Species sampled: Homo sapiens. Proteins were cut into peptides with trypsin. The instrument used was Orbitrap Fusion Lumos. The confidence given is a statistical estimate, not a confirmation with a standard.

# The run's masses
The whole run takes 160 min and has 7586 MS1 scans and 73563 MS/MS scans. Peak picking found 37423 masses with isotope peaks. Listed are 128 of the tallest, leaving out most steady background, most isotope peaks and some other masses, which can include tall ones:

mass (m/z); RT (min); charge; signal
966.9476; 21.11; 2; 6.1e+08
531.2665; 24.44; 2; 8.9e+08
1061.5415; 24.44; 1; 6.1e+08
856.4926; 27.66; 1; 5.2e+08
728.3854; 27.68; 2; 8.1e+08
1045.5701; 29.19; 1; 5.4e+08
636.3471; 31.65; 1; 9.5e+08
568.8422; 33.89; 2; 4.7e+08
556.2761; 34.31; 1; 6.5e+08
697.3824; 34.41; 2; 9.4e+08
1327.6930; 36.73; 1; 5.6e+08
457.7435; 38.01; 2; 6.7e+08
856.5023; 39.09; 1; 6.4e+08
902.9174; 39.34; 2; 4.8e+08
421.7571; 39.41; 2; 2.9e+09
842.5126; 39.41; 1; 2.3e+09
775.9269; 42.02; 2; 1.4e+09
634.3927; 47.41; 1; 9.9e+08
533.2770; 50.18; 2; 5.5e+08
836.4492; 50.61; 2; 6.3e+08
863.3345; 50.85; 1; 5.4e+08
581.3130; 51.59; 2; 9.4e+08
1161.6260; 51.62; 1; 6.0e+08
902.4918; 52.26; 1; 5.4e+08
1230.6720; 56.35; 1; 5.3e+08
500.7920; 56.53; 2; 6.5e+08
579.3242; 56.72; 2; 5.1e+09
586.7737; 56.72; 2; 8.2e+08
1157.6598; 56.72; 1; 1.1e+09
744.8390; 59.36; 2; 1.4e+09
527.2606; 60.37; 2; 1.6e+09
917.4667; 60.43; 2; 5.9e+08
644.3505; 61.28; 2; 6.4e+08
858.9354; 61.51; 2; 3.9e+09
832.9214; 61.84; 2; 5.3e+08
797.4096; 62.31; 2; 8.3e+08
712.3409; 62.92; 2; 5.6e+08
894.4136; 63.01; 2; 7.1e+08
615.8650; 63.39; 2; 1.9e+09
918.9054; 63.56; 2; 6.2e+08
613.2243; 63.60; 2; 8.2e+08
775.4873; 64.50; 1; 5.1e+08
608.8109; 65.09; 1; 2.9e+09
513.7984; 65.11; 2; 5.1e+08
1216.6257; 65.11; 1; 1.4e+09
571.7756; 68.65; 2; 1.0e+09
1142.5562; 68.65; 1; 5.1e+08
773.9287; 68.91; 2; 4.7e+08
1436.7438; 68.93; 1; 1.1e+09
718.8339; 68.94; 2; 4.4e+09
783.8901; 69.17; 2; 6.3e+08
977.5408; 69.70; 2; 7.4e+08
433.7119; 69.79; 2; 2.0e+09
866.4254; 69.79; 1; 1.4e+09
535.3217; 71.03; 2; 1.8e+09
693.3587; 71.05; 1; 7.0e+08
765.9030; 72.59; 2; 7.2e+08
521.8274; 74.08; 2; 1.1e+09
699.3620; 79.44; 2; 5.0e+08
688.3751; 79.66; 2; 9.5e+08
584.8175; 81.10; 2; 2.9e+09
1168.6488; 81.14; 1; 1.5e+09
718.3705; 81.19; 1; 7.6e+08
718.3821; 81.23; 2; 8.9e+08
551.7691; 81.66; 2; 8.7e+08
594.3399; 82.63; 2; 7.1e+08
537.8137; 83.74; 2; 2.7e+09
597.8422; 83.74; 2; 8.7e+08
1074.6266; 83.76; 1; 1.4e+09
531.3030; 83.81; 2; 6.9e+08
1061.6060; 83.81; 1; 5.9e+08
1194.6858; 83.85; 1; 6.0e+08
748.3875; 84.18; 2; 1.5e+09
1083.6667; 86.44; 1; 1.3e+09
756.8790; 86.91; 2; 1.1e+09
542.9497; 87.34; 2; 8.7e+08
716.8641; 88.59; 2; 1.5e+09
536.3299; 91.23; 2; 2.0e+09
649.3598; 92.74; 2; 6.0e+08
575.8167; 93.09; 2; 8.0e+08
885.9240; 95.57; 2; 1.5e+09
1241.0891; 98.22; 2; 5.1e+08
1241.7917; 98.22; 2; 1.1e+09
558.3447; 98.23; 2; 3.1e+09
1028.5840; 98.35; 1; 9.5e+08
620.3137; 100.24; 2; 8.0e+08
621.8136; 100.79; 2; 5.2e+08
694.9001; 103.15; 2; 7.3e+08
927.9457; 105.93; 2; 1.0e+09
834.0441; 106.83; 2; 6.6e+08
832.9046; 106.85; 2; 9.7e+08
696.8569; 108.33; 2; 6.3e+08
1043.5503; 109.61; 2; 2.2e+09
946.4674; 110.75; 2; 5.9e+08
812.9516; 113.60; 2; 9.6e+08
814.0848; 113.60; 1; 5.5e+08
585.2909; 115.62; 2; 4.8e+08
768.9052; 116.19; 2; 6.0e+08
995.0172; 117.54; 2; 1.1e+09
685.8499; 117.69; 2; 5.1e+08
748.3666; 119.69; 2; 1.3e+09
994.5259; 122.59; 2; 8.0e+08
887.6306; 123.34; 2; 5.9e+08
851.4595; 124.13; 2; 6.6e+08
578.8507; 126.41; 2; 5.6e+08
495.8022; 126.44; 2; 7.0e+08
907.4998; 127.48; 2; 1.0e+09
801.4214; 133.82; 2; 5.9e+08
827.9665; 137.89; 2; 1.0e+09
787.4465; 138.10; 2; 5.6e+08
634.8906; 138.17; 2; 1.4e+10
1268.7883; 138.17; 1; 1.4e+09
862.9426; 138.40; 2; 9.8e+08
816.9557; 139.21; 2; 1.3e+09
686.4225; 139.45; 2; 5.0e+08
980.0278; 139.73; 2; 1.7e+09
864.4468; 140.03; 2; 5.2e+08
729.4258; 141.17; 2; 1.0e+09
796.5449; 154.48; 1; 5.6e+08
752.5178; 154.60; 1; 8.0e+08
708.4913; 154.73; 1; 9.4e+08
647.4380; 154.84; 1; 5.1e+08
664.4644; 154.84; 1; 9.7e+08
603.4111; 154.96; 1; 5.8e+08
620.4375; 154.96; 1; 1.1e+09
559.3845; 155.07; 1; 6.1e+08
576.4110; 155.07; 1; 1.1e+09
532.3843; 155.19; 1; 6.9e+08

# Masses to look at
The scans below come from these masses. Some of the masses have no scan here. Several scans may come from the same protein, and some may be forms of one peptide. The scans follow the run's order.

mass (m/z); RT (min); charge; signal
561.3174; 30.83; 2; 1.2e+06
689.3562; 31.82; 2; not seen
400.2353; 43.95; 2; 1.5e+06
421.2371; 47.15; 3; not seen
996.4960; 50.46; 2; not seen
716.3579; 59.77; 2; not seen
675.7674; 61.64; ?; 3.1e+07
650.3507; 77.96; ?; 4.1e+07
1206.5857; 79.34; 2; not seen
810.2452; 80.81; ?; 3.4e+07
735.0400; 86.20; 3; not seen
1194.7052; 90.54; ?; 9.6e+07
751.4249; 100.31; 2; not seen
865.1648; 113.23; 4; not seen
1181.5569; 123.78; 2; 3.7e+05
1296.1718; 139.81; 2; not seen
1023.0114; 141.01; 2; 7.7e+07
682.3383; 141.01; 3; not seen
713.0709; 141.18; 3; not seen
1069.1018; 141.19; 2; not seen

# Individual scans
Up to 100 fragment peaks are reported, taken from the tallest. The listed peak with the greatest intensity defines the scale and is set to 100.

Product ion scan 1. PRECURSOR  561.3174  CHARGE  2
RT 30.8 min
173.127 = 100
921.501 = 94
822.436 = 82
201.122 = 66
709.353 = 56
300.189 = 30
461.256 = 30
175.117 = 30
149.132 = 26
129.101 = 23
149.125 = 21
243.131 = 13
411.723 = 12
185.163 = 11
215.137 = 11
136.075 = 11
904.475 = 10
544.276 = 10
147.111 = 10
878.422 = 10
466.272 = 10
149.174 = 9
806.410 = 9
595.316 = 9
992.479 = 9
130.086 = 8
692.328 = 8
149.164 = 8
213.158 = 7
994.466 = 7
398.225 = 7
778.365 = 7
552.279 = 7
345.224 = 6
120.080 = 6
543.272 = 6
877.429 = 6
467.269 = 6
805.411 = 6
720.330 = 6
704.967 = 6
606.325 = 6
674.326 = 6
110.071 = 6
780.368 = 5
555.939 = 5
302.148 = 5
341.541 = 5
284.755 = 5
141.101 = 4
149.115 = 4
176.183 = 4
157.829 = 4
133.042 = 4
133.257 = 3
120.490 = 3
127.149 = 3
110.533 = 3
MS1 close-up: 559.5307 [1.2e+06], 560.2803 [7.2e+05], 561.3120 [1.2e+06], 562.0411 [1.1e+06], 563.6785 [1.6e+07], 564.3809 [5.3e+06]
Peptide: SIVLNEYKR (99%)
Marked peaks:
immonium Y	136.08
a2	173.13
y1	175.12
internal IV-CO	185.16
b2	201.12
internal IV	213.16
b3	300.19
y6²⁺	411.72
y7²⁺	461.26
y3	466.27
y4	595.32
y5-NH3	692.33
y5	709.35
y6-NH3	805.41
y6	822.44
y7-NH3	904.48
y7	921.50

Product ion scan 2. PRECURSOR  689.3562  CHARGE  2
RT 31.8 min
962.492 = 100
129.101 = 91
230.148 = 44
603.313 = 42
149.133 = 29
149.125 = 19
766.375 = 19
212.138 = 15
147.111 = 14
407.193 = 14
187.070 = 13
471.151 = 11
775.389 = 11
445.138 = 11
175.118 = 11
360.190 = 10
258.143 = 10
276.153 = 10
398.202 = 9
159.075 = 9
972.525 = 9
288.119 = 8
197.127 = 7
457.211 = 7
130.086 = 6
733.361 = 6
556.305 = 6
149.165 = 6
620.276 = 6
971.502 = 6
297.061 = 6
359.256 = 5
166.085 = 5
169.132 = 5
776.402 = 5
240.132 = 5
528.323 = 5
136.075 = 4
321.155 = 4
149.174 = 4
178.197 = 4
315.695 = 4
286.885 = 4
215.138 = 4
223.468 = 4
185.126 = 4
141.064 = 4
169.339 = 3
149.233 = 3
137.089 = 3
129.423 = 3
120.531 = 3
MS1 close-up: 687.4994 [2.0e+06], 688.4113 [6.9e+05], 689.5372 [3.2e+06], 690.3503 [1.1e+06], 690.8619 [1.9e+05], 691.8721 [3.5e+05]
Peptide: GETKPVYPVMEK (99%)
Marked peaks:
y1-H2O	129.10
y1-NH3	130.09
immonium Y	136.08
y1	147.11
a2	159.08
internal PV-CO	169.13
b2	187.07
internal PV	197.13
internal TK-H2O	212.14
internal TK	230.15
y2-H2O	258.14
y2	276.15
b3	288.12
internal PVY	360.19
b4-H2O	398.20
y3	407.19
internal PVME	457.21
internal PVYPV	556.31
y5	603.31
y6	766.38
b7	775.39
y8	962.49
b9	971.50

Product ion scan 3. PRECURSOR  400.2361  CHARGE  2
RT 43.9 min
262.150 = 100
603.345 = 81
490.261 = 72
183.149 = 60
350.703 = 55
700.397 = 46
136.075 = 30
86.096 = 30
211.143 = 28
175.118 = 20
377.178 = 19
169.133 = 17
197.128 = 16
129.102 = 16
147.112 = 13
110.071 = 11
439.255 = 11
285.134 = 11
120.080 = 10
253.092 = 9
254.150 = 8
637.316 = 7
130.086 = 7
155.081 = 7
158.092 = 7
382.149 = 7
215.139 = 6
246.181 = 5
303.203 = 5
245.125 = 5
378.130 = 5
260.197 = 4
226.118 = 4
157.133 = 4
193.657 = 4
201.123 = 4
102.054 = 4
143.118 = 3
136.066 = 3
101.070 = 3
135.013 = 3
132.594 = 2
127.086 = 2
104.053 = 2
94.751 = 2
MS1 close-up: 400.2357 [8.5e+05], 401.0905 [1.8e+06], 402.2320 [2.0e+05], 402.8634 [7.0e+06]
Peptide: VPLLDSR (99%)
Marked peaks:
immonium L/I	86.10
y1-NH3	158.09
a2	169.13
y1	175.12
internal PL-CO	183.15
b2	197.13
internal PL	211.14
y2-NH3	245.13
y2	262.15
y6²⁺	350.70
y3	377.18
internal PLLD	439.26
y4	490.26
y5	603.35
y6	700.40

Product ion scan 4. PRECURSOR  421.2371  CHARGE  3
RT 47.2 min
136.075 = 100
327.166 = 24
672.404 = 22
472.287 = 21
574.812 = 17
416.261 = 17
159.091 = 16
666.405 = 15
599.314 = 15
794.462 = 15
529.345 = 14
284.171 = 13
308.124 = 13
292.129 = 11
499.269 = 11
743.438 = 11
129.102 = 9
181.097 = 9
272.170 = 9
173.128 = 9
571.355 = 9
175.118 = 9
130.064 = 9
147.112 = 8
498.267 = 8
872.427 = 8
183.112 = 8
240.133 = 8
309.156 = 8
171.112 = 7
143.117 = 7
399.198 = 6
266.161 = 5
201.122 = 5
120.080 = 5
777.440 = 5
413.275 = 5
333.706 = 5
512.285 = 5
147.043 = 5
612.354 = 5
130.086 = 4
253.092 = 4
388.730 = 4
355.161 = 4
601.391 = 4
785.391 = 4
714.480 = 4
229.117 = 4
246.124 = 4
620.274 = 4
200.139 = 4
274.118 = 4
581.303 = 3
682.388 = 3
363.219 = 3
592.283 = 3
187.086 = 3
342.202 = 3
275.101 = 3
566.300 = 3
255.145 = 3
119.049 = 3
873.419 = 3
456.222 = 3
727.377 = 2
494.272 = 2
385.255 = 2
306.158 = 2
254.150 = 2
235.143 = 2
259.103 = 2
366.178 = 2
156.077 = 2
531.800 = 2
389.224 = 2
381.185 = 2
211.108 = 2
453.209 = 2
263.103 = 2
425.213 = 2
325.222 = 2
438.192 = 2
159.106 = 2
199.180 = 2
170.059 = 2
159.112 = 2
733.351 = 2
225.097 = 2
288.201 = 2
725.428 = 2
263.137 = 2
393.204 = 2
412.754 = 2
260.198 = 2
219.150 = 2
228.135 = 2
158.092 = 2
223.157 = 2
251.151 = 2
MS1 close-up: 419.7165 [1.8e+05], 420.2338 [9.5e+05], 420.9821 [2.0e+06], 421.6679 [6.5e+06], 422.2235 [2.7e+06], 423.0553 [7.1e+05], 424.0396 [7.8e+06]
Peptide: ISD[Dehydrated]GIQHLGALR (80%); alternatively IS[Dehydrated]DGIQHLGALR (5%)
The doubt is over which residue is modified.
Marked peaks, assuming the first:
y1-NH3	158.09
a2	173.13
y1	175.12
b2-H2O	183.11
b2	201.12
y2	288.20
a4	327.17
y6²⁺	333.71
b4	355.16
y7-NH3²⁺	389.22
y4	416.26
y5	529.35
y11-NH3²⁺	566.30
y11²⁺	574.81
y6	666.41
y7-NH3	777.44
y7	794.46

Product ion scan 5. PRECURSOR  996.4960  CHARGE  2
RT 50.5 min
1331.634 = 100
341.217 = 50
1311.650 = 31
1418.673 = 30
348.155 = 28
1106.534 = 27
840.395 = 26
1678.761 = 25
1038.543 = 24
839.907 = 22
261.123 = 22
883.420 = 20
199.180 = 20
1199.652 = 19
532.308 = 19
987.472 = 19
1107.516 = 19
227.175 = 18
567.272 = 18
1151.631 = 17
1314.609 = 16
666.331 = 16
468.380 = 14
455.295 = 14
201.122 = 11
Peptide: LLSPYSPQTQETDSAVQK (90%)
Marked peaks:
a2	199.18
internal LS	201.12
b2	227.18
internal PY	261.12
internal SPY	348.16
y5	532.31
y12²⁺	666.33
y15²⁺	839.91
y16²⁺	883.42
y9-H2O	987.47
y10	1106.53
y12-NH3	1314.61
y12	1331.63
y13	1418.67
y15	1678.76
Another precursor seems to contribute: INMAHLC[Carbamidomethyl]IAGSHAVNGVAR (2+, m/z 996.00): b5 567.27, y11 1038.54, y12 1151.63, y13 1311.65

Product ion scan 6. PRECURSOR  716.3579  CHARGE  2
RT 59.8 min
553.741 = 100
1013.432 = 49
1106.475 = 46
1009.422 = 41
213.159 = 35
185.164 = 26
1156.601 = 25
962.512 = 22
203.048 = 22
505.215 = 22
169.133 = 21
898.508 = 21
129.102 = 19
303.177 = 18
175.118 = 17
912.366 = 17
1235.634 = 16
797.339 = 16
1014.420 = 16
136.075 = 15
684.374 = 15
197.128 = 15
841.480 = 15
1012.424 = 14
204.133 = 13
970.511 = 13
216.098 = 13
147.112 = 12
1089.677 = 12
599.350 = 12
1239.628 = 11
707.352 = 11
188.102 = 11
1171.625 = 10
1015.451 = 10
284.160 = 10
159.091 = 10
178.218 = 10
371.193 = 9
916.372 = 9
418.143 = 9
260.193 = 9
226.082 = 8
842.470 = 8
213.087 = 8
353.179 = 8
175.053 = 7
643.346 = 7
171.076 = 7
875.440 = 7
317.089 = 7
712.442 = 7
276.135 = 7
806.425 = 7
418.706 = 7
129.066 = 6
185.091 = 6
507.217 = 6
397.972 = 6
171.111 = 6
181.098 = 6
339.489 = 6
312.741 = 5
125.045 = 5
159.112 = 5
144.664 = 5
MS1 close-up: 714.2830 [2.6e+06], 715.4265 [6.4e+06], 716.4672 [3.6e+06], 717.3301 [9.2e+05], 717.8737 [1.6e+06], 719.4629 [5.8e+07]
Peptide: VLLPPDYSEDGAR (99%)
Marked peaks:
immonium Y	136.08
y1	175.12
a2	185.16
b2	213.16
y3	303.18
y9²⁺	505.22
y10²⁺	553.74
precursor-H2O²⁺	707.35
y7	797.34
y8	912.37
y9	1009.42
y10	1106.48

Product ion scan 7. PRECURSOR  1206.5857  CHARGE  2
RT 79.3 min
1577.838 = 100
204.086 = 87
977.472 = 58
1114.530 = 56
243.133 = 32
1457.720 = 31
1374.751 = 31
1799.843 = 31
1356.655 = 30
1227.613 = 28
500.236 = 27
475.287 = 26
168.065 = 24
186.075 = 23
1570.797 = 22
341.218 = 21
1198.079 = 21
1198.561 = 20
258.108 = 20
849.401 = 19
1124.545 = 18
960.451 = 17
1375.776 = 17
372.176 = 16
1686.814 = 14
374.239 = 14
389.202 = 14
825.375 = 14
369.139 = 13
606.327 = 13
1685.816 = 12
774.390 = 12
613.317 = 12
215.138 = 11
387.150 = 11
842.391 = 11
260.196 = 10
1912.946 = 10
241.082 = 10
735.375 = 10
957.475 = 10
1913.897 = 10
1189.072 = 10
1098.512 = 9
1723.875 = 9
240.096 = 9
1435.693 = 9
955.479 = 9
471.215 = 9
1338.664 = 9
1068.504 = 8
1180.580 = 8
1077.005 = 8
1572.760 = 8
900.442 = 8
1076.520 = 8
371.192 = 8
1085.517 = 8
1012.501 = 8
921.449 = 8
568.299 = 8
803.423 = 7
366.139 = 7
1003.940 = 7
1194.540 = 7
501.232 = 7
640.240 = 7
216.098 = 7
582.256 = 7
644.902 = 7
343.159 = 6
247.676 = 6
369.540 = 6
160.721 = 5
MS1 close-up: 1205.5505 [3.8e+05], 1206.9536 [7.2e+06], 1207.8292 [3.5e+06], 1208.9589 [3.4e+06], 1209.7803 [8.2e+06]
Peptide: LEEQLNDLTELHQNEMTNLK (99%)
Marked peaks:
a2	215.14
internal TN	216.10
internal EQ-H2O	240.10
b2	243.13
internal EQ	258.11
y2	260.20
internal LND	343.16
internal EEQ-H2O	369.14
internal EQL	371.19
b3	372.18
y3	374.24
internal EEQ	387.15
y4	475.29
b4	500.24
y5	606.33
b5	613.32
y6	735.38
b7-NH3	825.38
b7	842.39
y7	849.40
y15²⁺	900.44
b8	955.48
y8-NH3	960.45
y8	977.47
y17-NH3²⁺	1012.50
y18-H2O²⁺	1076.52
b18²⁺	1077.01
y18²⁺	1085.52
y9	1114.53
b19-H2O²⁺	1124.55
precursor-NH3²⁺	1198.08
y10	1227.61
y11-H2O	1338.66
y11	1356.66
b12	1435.69
y12	1457.72
y13	1570.80
y14	1685.82
y14 M+1	1686.81
y15	1799.84
y16	1912.95

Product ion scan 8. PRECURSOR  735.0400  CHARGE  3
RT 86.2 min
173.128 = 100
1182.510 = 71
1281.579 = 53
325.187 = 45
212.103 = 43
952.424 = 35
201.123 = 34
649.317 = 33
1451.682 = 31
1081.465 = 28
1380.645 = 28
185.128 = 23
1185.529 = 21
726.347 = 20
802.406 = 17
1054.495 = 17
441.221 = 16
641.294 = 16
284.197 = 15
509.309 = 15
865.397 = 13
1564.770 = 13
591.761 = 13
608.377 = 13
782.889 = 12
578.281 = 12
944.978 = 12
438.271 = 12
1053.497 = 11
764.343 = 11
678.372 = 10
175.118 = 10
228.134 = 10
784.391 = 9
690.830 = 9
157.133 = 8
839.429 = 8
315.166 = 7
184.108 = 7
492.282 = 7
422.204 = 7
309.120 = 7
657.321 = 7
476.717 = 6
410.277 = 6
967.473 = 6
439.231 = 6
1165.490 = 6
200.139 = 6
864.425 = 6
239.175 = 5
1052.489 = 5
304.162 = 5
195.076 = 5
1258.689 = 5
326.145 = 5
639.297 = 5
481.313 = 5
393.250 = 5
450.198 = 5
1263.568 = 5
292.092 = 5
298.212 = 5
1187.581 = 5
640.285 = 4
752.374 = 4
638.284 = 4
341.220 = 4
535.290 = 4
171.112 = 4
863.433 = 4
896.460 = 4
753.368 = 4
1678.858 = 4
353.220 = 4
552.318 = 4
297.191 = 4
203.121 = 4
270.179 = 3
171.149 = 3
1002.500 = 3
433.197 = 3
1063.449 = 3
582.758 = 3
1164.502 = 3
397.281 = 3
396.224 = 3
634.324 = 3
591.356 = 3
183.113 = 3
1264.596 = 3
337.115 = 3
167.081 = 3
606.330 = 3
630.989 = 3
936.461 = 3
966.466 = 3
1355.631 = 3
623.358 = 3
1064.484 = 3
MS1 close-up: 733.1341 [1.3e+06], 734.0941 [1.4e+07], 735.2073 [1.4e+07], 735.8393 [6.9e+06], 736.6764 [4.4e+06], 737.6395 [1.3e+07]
Peptide: SLNPNLLAVVTESTDAHHER (99%)
Marked peaks:
internal LA-CO	157.13
internal AV	171.11
a2	173.13
y1	175.12
b2-H2O	183.11
internal NP-CO	184.11
internal LA	185.13
internal LN-CO	200.14
b2	201.12
internal NP	212.10
internal LN	228.13
internal AVV	270.18
internal LAV	284.20
internal LLA	298.21
y2	304.16
b3	315.17
internal LNP	325.19
internal NPN	326.15
internal NLL	341.22
internal LLAV	397.28
y7²⁺	433.20
internal PNLL	438.27
internal LNPN	439.23
y3	441.22
y8²⁺	476.72
internal PNLLA	509.31
y4	578.28
y10-H2O²⁺	582.76
y10²⁺	591.76
internal PNLLAV	608.38
y11²⁺	641.29
y5	649.32
y12²⁺	690.83
y13²⁺	726.35
y6	764.34
y14²⁺	782.89
y15²⁺	839.43
y7	865.40
y16²⁺	896.46
y17-NH3²⁺	936.46
y17²⁺	944.98
y8	952.42
y9-H2O	1063.45
y9	1081.47
y10-H2O	1164.50
y10-NH3	1165.49
y10	1182.51
y11-H2O	1263.57
y11	1281.58
y12	1380.65
y13	1451.68
y14	1564.77

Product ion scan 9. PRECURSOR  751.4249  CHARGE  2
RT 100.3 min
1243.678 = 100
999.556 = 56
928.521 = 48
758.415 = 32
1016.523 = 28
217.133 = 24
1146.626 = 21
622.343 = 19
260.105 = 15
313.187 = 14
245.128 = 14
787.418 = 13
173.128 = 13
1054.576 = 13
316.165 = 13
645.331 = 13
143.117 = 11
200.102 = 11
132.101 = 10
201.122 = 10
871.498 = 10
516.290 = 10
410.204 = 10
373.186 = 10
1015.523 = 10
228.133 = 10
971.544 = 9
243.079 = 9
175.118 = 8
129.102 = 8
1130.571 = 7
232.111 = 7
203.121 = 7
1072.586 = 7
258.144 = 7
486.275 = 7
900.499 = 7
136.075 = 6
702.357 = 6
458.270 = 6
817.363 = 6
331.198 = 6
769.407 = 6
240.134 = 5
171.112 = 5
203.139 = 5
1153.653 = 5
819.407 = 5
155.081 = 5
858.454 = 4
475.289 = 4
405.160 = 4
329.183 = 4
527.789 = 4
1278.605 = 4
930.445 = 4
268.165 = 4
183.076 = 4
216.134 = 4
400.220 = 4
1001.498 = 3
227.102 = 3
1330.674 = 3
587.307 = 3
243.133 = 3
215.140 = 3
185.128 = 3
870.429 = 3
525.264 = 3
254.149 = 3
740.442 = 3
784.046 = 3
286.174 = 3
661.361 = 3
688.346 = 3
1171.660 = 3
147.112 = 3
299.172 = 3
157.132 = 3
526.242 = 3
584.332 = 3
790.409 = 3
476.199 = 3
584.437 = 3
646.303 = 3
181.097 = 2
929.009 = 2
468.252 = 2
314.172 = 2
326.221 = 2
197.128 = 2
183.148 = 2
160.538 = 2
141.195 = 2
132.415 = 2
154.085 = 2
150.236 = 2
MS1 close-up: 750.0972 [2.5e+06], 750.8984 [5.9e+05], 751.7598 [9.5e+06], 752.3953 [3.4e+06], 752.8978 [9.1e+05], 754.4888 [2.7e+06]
Peptide: LSKEETVLATVQAL (99%)
Marked peaks:
y1	132.10
a2	173.13
y2-H2O	185.13
b2	201.12
y2	203.14
y3-H2O	313.19
y3-NH3	314.17
y3	331.20
b9²⁺	486.28
b10-H2O²⁺	527.79
y6-H2O	584.33
b5	587.31
b6	688.35
b7-H2O	769.41
b7	787.42
b8	900.50
b9	971.54
b10-H2O	1054.58
b10	1072.59
b11-H2O	1153.65
b11	1171.66

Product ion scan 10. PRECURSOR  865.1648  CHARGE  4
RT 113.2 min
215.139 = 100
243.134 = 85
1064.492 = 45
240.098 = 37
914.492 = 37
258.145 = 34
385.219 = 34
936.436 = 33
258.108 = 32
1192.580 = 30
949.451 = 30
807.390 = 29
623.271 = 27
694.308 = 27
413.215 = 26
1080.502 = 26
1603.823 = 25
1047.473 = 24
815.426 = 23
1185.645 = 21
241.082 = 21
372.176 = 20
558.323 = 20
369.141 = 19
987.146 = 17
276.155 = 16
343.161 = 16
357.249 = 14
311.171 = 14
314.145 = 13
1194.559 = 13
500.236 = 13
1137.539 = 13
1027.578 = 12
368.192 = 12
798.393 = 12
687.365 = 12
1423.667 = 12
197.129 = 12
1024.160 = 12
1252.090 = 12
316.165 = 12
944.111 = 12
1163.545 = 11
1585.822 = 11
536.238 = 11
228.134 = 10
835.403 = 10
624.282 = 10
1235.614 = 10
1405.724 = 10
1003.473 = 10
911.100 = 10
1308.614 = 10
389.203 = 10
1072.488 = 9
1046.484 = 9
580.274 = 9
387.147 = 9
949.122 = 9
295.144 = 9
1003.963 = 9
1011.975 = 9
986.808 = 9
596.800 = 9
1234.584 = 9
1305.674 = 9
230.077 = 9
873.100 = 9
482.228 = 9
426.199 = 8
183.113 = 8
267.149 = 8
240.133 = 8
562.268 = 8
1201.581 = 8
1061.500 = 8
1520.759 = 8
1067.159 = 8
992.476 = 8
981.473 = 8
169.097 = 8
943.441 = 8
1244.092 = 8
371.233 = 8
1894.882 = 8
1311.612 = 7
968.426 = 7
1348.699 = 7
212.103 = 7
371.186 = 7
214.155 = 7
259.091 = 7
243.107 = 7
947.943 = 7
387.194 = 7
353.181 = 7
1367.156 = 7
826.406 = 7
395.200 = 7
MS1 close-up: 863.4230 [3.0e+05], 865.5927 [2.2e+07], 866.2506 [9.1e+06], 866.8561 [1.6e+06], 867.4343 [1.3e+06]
Compared with scan 7, this peptide measures about 1045.47 Da heavier. Recurring here: scan 7's b2, b3 and b4. Moved by the same mass: that scan's y2 to 1305.67 (y11 here), y4 to 1520.76 (y13 here), y7 to 1894.88 (y16 here).
Peptide: LEEQLNDLTELHQNEMTNLKQELASMEEK (99%)
Marked peaks:
a2	215.14
internal LN	228.13
internal ND	230.08
internal EQ-H2O	240.10
internal EE-H2O	241.08
internal QN	243.11
b2	243.13
internal EQ	258.11
y2-H2O	258.15
internal EE	259.09
y2	276.16
internal LND	343.16
b3	372.18
b4-H2O	482.23
b4	500.24
y4	536.24
y10²⁺	596.80
y5	623.27
y6	694.31
y7	807.39
y14²⁺	826.41
y23³⁺	911.10
y8	936.44
y16²⁺	947.94
y24³⁺	949.12
y25³⁺	986.81
y25³⁺ M+1	987.15
y17-NH3²⁺	1003.47
y17²⁺	1011.98
y9-H2O	1046.48
y9-NH3	1047.47
b27³⁺	1061.50
y9	1064.49
y18²⁺	1080.50
y10	1192.58
y20²⁺	1201.58
y21²⁺	1252.09
y11	1305.67
y13	1520.76
y16	1894.88
Another precursor seems to contribute: AGGAGVPAFYTPTGYGTLVQEGGSPIK (3+, m/z 865.77): b5 314.15, y3 357.25, b6 413.22, y6 558.32, y7 687.37, y8 815.43, y9 914.49, b11 992.48, y10 1027.58, y12 1185.65, y14 1405.72, y16 1603.82

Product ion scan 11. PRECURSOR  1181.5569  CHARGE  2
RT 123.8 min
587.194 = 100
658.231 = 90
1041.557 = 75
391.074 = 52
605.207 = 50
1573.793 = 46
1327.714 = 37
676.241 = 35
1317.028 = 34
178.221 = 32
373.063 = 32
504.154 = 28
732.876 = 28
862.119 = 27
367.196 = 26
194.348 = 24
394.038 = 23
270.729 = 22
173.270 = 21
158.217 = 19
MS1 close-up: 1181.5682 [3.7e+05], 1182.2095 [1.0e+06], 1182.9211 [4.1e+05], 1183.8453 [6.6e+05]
Peptide: C[Pyro-carbamidomethyl]SC[Carbamidomethyl]LTALDMTGKPVYTLTYGK (40%)
Marked peaks:
y3	367.20
b3-H2O	373.06
b3	391.07
b4	504.15
b5-H2O	587.19
b5	605.21
b6-H2O	658.23
b6	676.24
y9	1041.56
y12	1327.71
y14	1573.79

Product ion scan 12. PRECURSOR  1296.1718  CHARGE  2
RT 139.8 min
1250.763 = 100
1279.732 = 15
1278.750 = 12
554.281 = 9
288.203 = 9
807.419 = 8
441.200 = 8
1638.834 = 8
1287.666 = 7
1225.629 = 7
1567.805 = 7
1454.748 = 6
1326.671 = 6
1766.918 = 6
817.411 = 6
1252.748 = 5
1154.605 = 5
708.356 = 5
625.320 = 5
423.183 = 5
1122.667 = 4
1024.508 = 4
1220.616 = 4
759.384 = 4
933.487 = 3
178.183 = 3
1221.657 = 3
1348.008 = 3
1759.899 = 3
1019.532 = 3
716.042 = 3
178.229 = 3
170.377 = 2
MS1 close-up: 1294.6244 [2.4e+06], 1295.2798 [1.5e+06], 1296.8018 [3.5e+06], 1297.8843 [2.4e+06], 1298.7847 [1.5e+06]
Peptide: [Glu->pyro-Glu]-EETVLATVQALQTASHLSQQADLR (70%)
Marked peaks:
y2	288.20
b4-H2O	423.18
b4	441.20
b5	554.28
b6	625.32
b7-H2O	708.36
b8-H2O	807.42
y7	817.41
y17²⁺	933.49
y19²⁺	1019.53
y10	1154.61
y11	1225.63
precursor-NH3²⁺	1287.67
y12	1326.67
y13	1454.75
y14	1567.81
y15	1638.83
y16	1766.92

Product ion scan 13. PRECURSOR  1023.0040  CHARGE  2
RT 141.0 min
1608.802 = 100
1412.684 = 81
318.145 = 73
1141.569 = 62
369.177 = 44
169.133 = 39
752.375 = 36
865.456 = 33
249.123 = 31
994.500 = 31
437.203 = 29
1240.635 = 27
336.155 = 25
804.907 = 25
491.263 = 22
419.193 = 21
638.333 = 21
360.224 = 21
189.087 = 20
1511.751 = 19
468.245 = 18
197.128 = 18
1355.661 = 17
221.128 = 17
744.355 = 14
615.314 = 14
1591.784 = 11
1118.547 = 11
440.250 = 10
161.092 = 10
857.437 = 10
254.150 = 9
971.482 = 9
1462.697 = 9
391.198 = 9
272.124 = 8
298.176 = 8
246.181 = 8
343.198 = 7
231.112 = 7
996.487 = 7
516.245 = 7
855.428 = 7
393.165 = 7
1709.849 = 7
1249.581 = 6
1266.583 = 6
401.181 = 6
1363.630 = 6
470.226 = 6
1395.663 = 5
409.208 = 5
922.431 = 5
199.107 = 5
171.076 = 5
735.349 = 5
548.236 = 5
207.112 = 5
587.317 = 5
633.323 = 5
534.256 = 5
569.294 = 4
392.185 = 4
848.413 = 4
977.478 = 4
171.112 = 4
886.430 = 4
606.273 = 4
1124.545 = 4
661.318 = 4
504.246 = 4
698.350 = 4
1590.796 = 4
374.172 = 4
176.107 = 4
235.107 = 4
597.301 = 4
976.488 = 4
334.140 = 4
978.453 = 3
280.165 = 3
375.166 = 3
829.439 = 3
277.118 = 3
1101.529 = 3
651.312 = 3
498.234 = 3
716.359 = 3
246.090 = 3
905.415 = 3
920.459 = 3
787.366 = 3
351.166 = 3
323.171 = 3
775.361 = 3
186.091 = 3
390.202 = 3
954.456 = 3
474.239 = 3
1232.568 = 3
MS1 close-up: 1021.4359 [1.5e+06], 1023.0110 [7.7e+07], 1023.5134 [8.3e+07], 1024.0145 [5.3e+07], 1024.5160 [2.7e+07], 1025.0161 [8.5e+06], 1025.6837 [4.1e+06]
Peptide: TSFTPVGDVFELNFMNVK (99%)
Marked peaks:
a2	161.09
internal PV-CO	169.13
b2-H2O	171.08
internal TP-CO	171.11
b2	189.09
internal PV	197.13
internal TP	199.11
internal SF-CO	207.11
internal FT-CO	221.13
internal FT-H2O	231.11
internal SF	235.11
internal MN	246.09
y2	246.18
internal FT	249.12
internal PVG	254.15
internal VGD	272.12
internal FE	277.12
internal TPV-H2O	280.17
internal TPV	298.18
b3-H2O	318.15
b3	336.16
y3-NH3	343.20
y3	360.22
internal PVGD	369.18
internal FEL	390.20
a4	409.21
b4-H2O	419.19
b4	437.20
internal PVGDV	468.25
y4-NH3	474.24
y4	491.26
internal FELN	504.25
b5-H2O	516.25
b5	534.26
b6-H2O	615.31
b6	633.32
y5	638.33
y6-NH3	735.35
y6	752.38
b8-H2O	787.37
y14²⁺	804.91
y15²⁺	855.43
y7	865.46
b9-H2O	886.43
y16-NH3²⁺	920.46
y8-H2O	976.49
y8-NH3	977.48
y8	994.50
y9-NH3	1124.55
y9	1141.57
y10	1240.64
y11	1355.66
y12-NH3	1395.66
y12	1412.68
y13	1511.75
y14-H2O	1590.80
y14-NH3	1591.78
y14	1608.80
y15	1709.85

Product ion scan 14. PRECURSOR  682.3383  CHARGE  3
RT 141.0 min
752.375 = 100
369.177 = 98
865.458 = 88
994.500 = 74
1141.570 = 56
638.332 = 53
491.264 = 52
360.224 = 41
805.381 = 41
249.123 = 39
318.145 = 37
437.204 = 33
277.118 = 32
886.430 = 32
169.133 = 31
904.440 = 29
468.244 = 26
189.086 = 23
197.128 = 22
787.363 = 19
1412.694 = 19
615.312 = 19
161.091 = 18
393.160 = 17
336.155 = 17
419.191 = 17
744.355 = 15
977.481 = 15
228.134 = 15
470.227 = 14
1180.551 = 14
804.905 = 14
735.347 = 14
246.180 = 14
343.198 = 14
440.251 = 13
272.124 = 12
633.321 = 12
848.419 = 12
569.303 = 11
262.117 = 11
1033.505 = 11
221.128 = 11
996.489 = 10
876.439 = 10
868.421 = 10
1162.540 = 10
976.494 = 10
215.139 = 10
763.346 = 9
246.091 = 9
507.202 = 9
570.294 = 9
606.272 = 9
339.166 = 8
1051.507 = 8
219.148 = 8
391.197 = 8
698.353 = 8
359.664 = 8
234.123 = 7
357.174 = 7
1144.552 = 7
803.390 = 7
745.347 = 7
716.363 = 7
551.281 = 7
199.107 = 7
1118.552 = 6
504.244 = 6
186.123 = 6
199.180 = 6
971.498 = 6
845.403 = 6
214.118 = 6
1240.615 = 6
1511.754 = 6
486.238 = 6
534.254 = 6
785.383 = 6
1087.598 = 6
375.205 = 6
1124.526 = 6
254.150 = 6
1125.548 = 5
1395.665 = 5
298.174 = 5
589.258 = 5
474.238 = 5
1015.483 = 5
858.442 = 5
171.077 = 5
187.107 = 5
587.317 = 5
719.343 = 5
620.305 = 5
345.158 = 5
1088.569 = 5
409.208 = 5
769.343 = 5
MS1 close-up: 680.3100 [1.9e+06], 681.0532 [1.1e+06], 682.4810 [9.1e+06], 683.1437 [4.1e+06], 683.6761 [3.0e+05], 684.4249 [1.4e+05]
The same neutral mass as scan 13, at another charge and at about the same time. Shared peaks include that scan's y5, y6, y7, y8, y9, y12, y13 and y14²⁺.
Peptide: TSFTPVGDVFELNFMNVK (99%)
Marked peaks:
a2	161.09
internal PV-CO	169.13
b2-H2O	171.08
internal NV-CO	186.12
b2	189.09
internal PV	197.13
internal TP	199.11
internal NV	214.12
internal FT-CO	221.13
internal LN	228.13
internal NF-CO	234.12
internal MN	246.09
y2	246.18
internal FT	249.12
internal PVG	254.15
internal NF	262.12
internal VGD	272.12
internal FE	277.12
internal TPV	298.17
b3-H2O	318.15
b3	336.16
internal ELN-H2O	339.17
y3-NH3	343.20
internal MNV	345.16
internal ELN	357.17
y3	360.22
internal PVGD	369.18
internal LNF	375.21
internal NFM	393.16
a4	409.21
b4-H2O	419.19
b4	437.20
internal PVGDV	468.24
y4-NH3	474.24
y4	491.26
internal FELN	504.24
internal NFMN	507.20
b5	534.25
b6-H2O	615.31
b6	633.32
y5	638.33
y6-NH3	735.35
y6	752.38
b8-H2O	787.36
y14²⁺	804.91
y7	865.46
a9	876.44
b9-H2O	886.43
b9	904.44
y8-H2O	976.49
y8-NH3	977.48
y8	994.50
b10-H2O	1033.51
b10	1051.51
y9	1141.57
b11-H2O	1162.54
b11	1180.55
y12-NH3	1395.67
y12	1412.69
y13	1511.75

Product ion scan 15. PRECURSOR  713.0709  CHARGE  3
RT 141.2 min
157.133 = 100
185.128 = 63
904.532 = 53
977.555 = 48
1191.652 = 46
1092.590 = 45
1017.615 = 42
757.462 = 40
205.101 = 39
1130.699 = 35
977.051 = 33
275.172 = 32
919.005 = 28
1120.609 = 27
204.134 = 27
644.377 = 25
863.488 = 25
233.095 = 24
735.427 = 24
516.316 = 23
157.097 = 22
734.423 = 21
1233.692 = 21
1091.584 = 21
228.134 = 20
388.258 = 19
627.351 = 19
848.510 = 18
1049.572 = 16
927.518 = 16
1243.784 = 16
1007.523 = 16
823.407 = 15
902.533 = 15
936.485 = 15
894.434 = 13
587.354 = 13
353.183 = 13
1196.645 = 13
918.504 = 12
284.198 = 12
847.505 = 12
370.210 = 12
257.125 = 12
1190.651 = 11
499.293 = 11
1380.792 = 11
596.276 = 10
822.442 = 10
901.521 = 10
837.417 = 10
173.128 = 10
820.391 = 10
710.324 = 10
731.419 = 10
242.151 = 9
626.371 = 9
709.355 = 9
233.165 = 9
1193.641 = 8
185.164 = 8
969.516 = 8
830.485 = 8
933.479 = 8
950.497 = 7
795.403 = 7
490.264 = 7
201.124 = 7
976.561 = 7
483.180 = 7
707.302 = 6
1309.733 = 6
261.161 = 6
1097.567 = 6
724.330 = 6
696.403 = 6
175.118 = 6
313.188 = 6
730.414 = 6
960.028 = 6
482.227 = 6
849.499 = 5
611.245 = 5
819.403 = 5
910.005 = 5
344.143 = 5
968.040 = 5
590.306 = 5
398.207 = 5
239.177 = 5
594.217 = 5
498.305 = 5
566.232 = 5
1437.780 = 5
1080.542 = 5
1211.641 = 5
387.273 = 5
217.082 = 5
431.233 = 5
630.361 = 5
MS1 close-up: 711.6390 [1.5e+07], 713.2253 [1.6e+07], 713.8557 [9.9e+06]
Peptide: ALVQTEDHLLLFLQQLAGK (99%)
Marked peaks:
a2	157.13
b2	185.13
y2	204.13
internal VQ	228.13
internal LF-CO	233.17
internal LQ	242.15
internal QQ	257.13
internal LF	261.16
y3	275.17
b3	284.20
internal QLA	313.19
internal LQQ	370.21
y4	388.26
y5-NH3	499.29
y5	516.32
y6-NH3	627.35
y6	644.38
y7	757.46
y15²⁺	863.49
b8	894.43
y8	904.53
y16-H2O²⁺	918.50
y16-NH3²⁺	919.01
y16²⁺	927.52
y17-H2O²⁺	968.04
y17²⁺	977.05
y17²⁺ M+1	977.56
b9	1007.52
y9	1017.62
b10	1120.61
y10	1130.70
b11	1233.69
y11	1243.78

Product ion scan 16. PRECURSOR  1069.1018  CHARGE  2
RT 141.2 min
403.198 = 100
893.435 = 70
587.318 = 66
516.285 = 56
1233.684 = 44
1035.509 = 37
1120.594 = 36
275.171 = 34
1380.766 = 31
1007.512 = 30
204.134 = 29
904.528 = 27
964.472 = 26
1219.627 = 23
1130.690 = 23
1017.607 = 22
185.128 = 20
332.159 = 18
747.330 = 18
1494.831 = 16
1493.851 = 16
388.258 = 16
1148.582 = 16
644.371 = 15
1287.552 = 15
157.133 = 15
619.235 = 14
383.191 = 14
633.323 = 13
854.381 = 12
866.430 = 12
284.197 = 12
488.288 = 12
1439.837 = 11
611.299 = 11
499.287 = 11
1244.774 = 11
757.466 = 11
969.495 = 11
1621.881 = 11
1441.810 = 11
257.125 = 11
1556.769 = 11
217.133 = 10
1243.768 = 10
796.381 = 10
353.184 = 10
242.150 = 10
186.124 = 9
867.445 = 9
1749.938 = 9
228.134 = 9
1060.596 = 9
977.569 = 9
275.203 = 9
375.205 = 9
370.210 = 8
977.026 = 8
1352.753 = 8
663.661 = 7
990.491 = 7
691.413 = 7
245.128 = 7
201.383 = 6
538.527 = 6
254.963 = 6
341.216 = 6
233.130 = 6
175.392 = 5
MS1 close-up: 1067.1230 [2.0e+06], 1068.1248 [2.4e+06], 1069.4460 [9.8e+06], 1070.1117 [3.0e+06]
The same neutral mass as scan 15, in a different charge state and at about the same time. Recurring here: that scan's y3, y4, y6, y7, y8, y9, y10 and y11.
Peptide: ALVQTEDHLLLFLQQLAGK (99%)
Marked peaks:
a2	157.13
b2	185.13
y2-H2O	186.12
y2	204.13
internal LAG	242.15
y3	275.17
b3	284.20
internal LVQ	341.22
internal LQQ	370.21
y4	388.26
y5-NH3	499.29
y6	644.37
y7	757.47
y8	904.53
y17²⁺	977.03
b9-NH3	990.49
b9	1007.51
y9	1017.61
precursor-NH3²⁺	1060.60
b10	1120.59
y10	1130.69
b11	1233.68
y11	1243.77
y11 M+1	1244.77
a12	1352.75
b12	1380.77
b13	1493.85
b14	1621.88
b15	1749.94

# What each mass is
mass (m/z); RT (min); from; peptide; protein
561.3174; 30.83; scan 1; SIVLNEYKR; PNPT1
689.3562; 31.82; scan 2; GETKPVYPVMEK; SLC6A13
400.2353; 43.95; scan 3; VPLLDSR; PRSS33
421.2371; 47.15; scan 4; ISD[Dehydrated]GIQHLGALR (site uncertain); SLC6A13
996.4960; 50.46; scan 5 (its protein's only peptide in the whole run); LLSPYSPQTQETDSAVQK; DIP2B (rests on one peptide)
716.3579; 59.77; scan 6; VLLPPDYSEDGAR; PRSS33
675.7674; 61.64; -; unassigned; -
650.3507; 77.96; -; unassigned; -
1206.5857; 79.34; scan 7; LEEQLNDLTELHQNEMTNLK; TMCC2
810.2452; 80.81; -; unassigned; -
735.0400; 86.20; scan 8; SLNPNLLAVVTESTDAHHER; EMC1
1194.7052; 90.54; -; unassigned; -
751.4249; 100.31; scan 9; LSKEETVLATVQAL; RPN2
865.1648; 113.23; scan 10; LEEQLNDLTELHQNEMTNLKQELASMEEK; TMCC2
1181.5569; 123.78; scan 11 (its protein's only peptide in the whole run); C[Pyro-carbamidomethyl]SC[Carbamidomethyl]LTALDMTGKPVYTLTYGK (only a guess); DIP2B, if the peptide is right (rests on one peptide)
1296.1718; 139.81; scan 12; [Glu->pyro-Glu]-EETVLATVQALQTASHLSQQADLR (uncertain); RPN2, if the peptide is right
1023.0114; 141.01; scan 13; TSFTPVGDVFELNFMNVK; RPN2
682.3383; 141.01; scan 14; TSFTPVGDVFELNFMNVK; RPN2
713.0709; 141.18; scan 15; ALVQTEDHLLLFLQQLAGK; EMC1
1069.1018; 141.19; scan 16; ALVQTEDHLLLFLQQLAGK; EMC1

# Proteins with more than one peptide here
- Scans 2 and 4: 2 peptides of Sodium- and chloride-dependent GABA transporter 2 (SLC6A13, Q9NSD5). These scans cover residues 12-23 and 194-205 of its 602 residues.
- Scans 3 and 6: 2 peptides of Serine protease 33 (PRSS33, Q8NF86). These scans cover residues 112-124 and 185-191 of its 280 residues.
- Scans 7 and 10: 2 peptides of Transmembrane and coiled-coil domains protein 2 (TMCC2, O75069). These scans cover residues 565-593 of its 709 residues.
- Scans 8, 15 and 16: 2 peptides of ER membrane protein complex subunit 1 (EMC1, Q8N766). These scans cover residues 421-439 and 735-754 of its 993 residues.
- Scans 9, 13 and 14: 2 peptides of Dolichyl-diphosphooligosaccharide--protein glycosyltransferase subunit 2 (RPN2, P04844). These scans cover residues 152-165 and 323-340 of its 631 residues. Scan 12 may belong here too.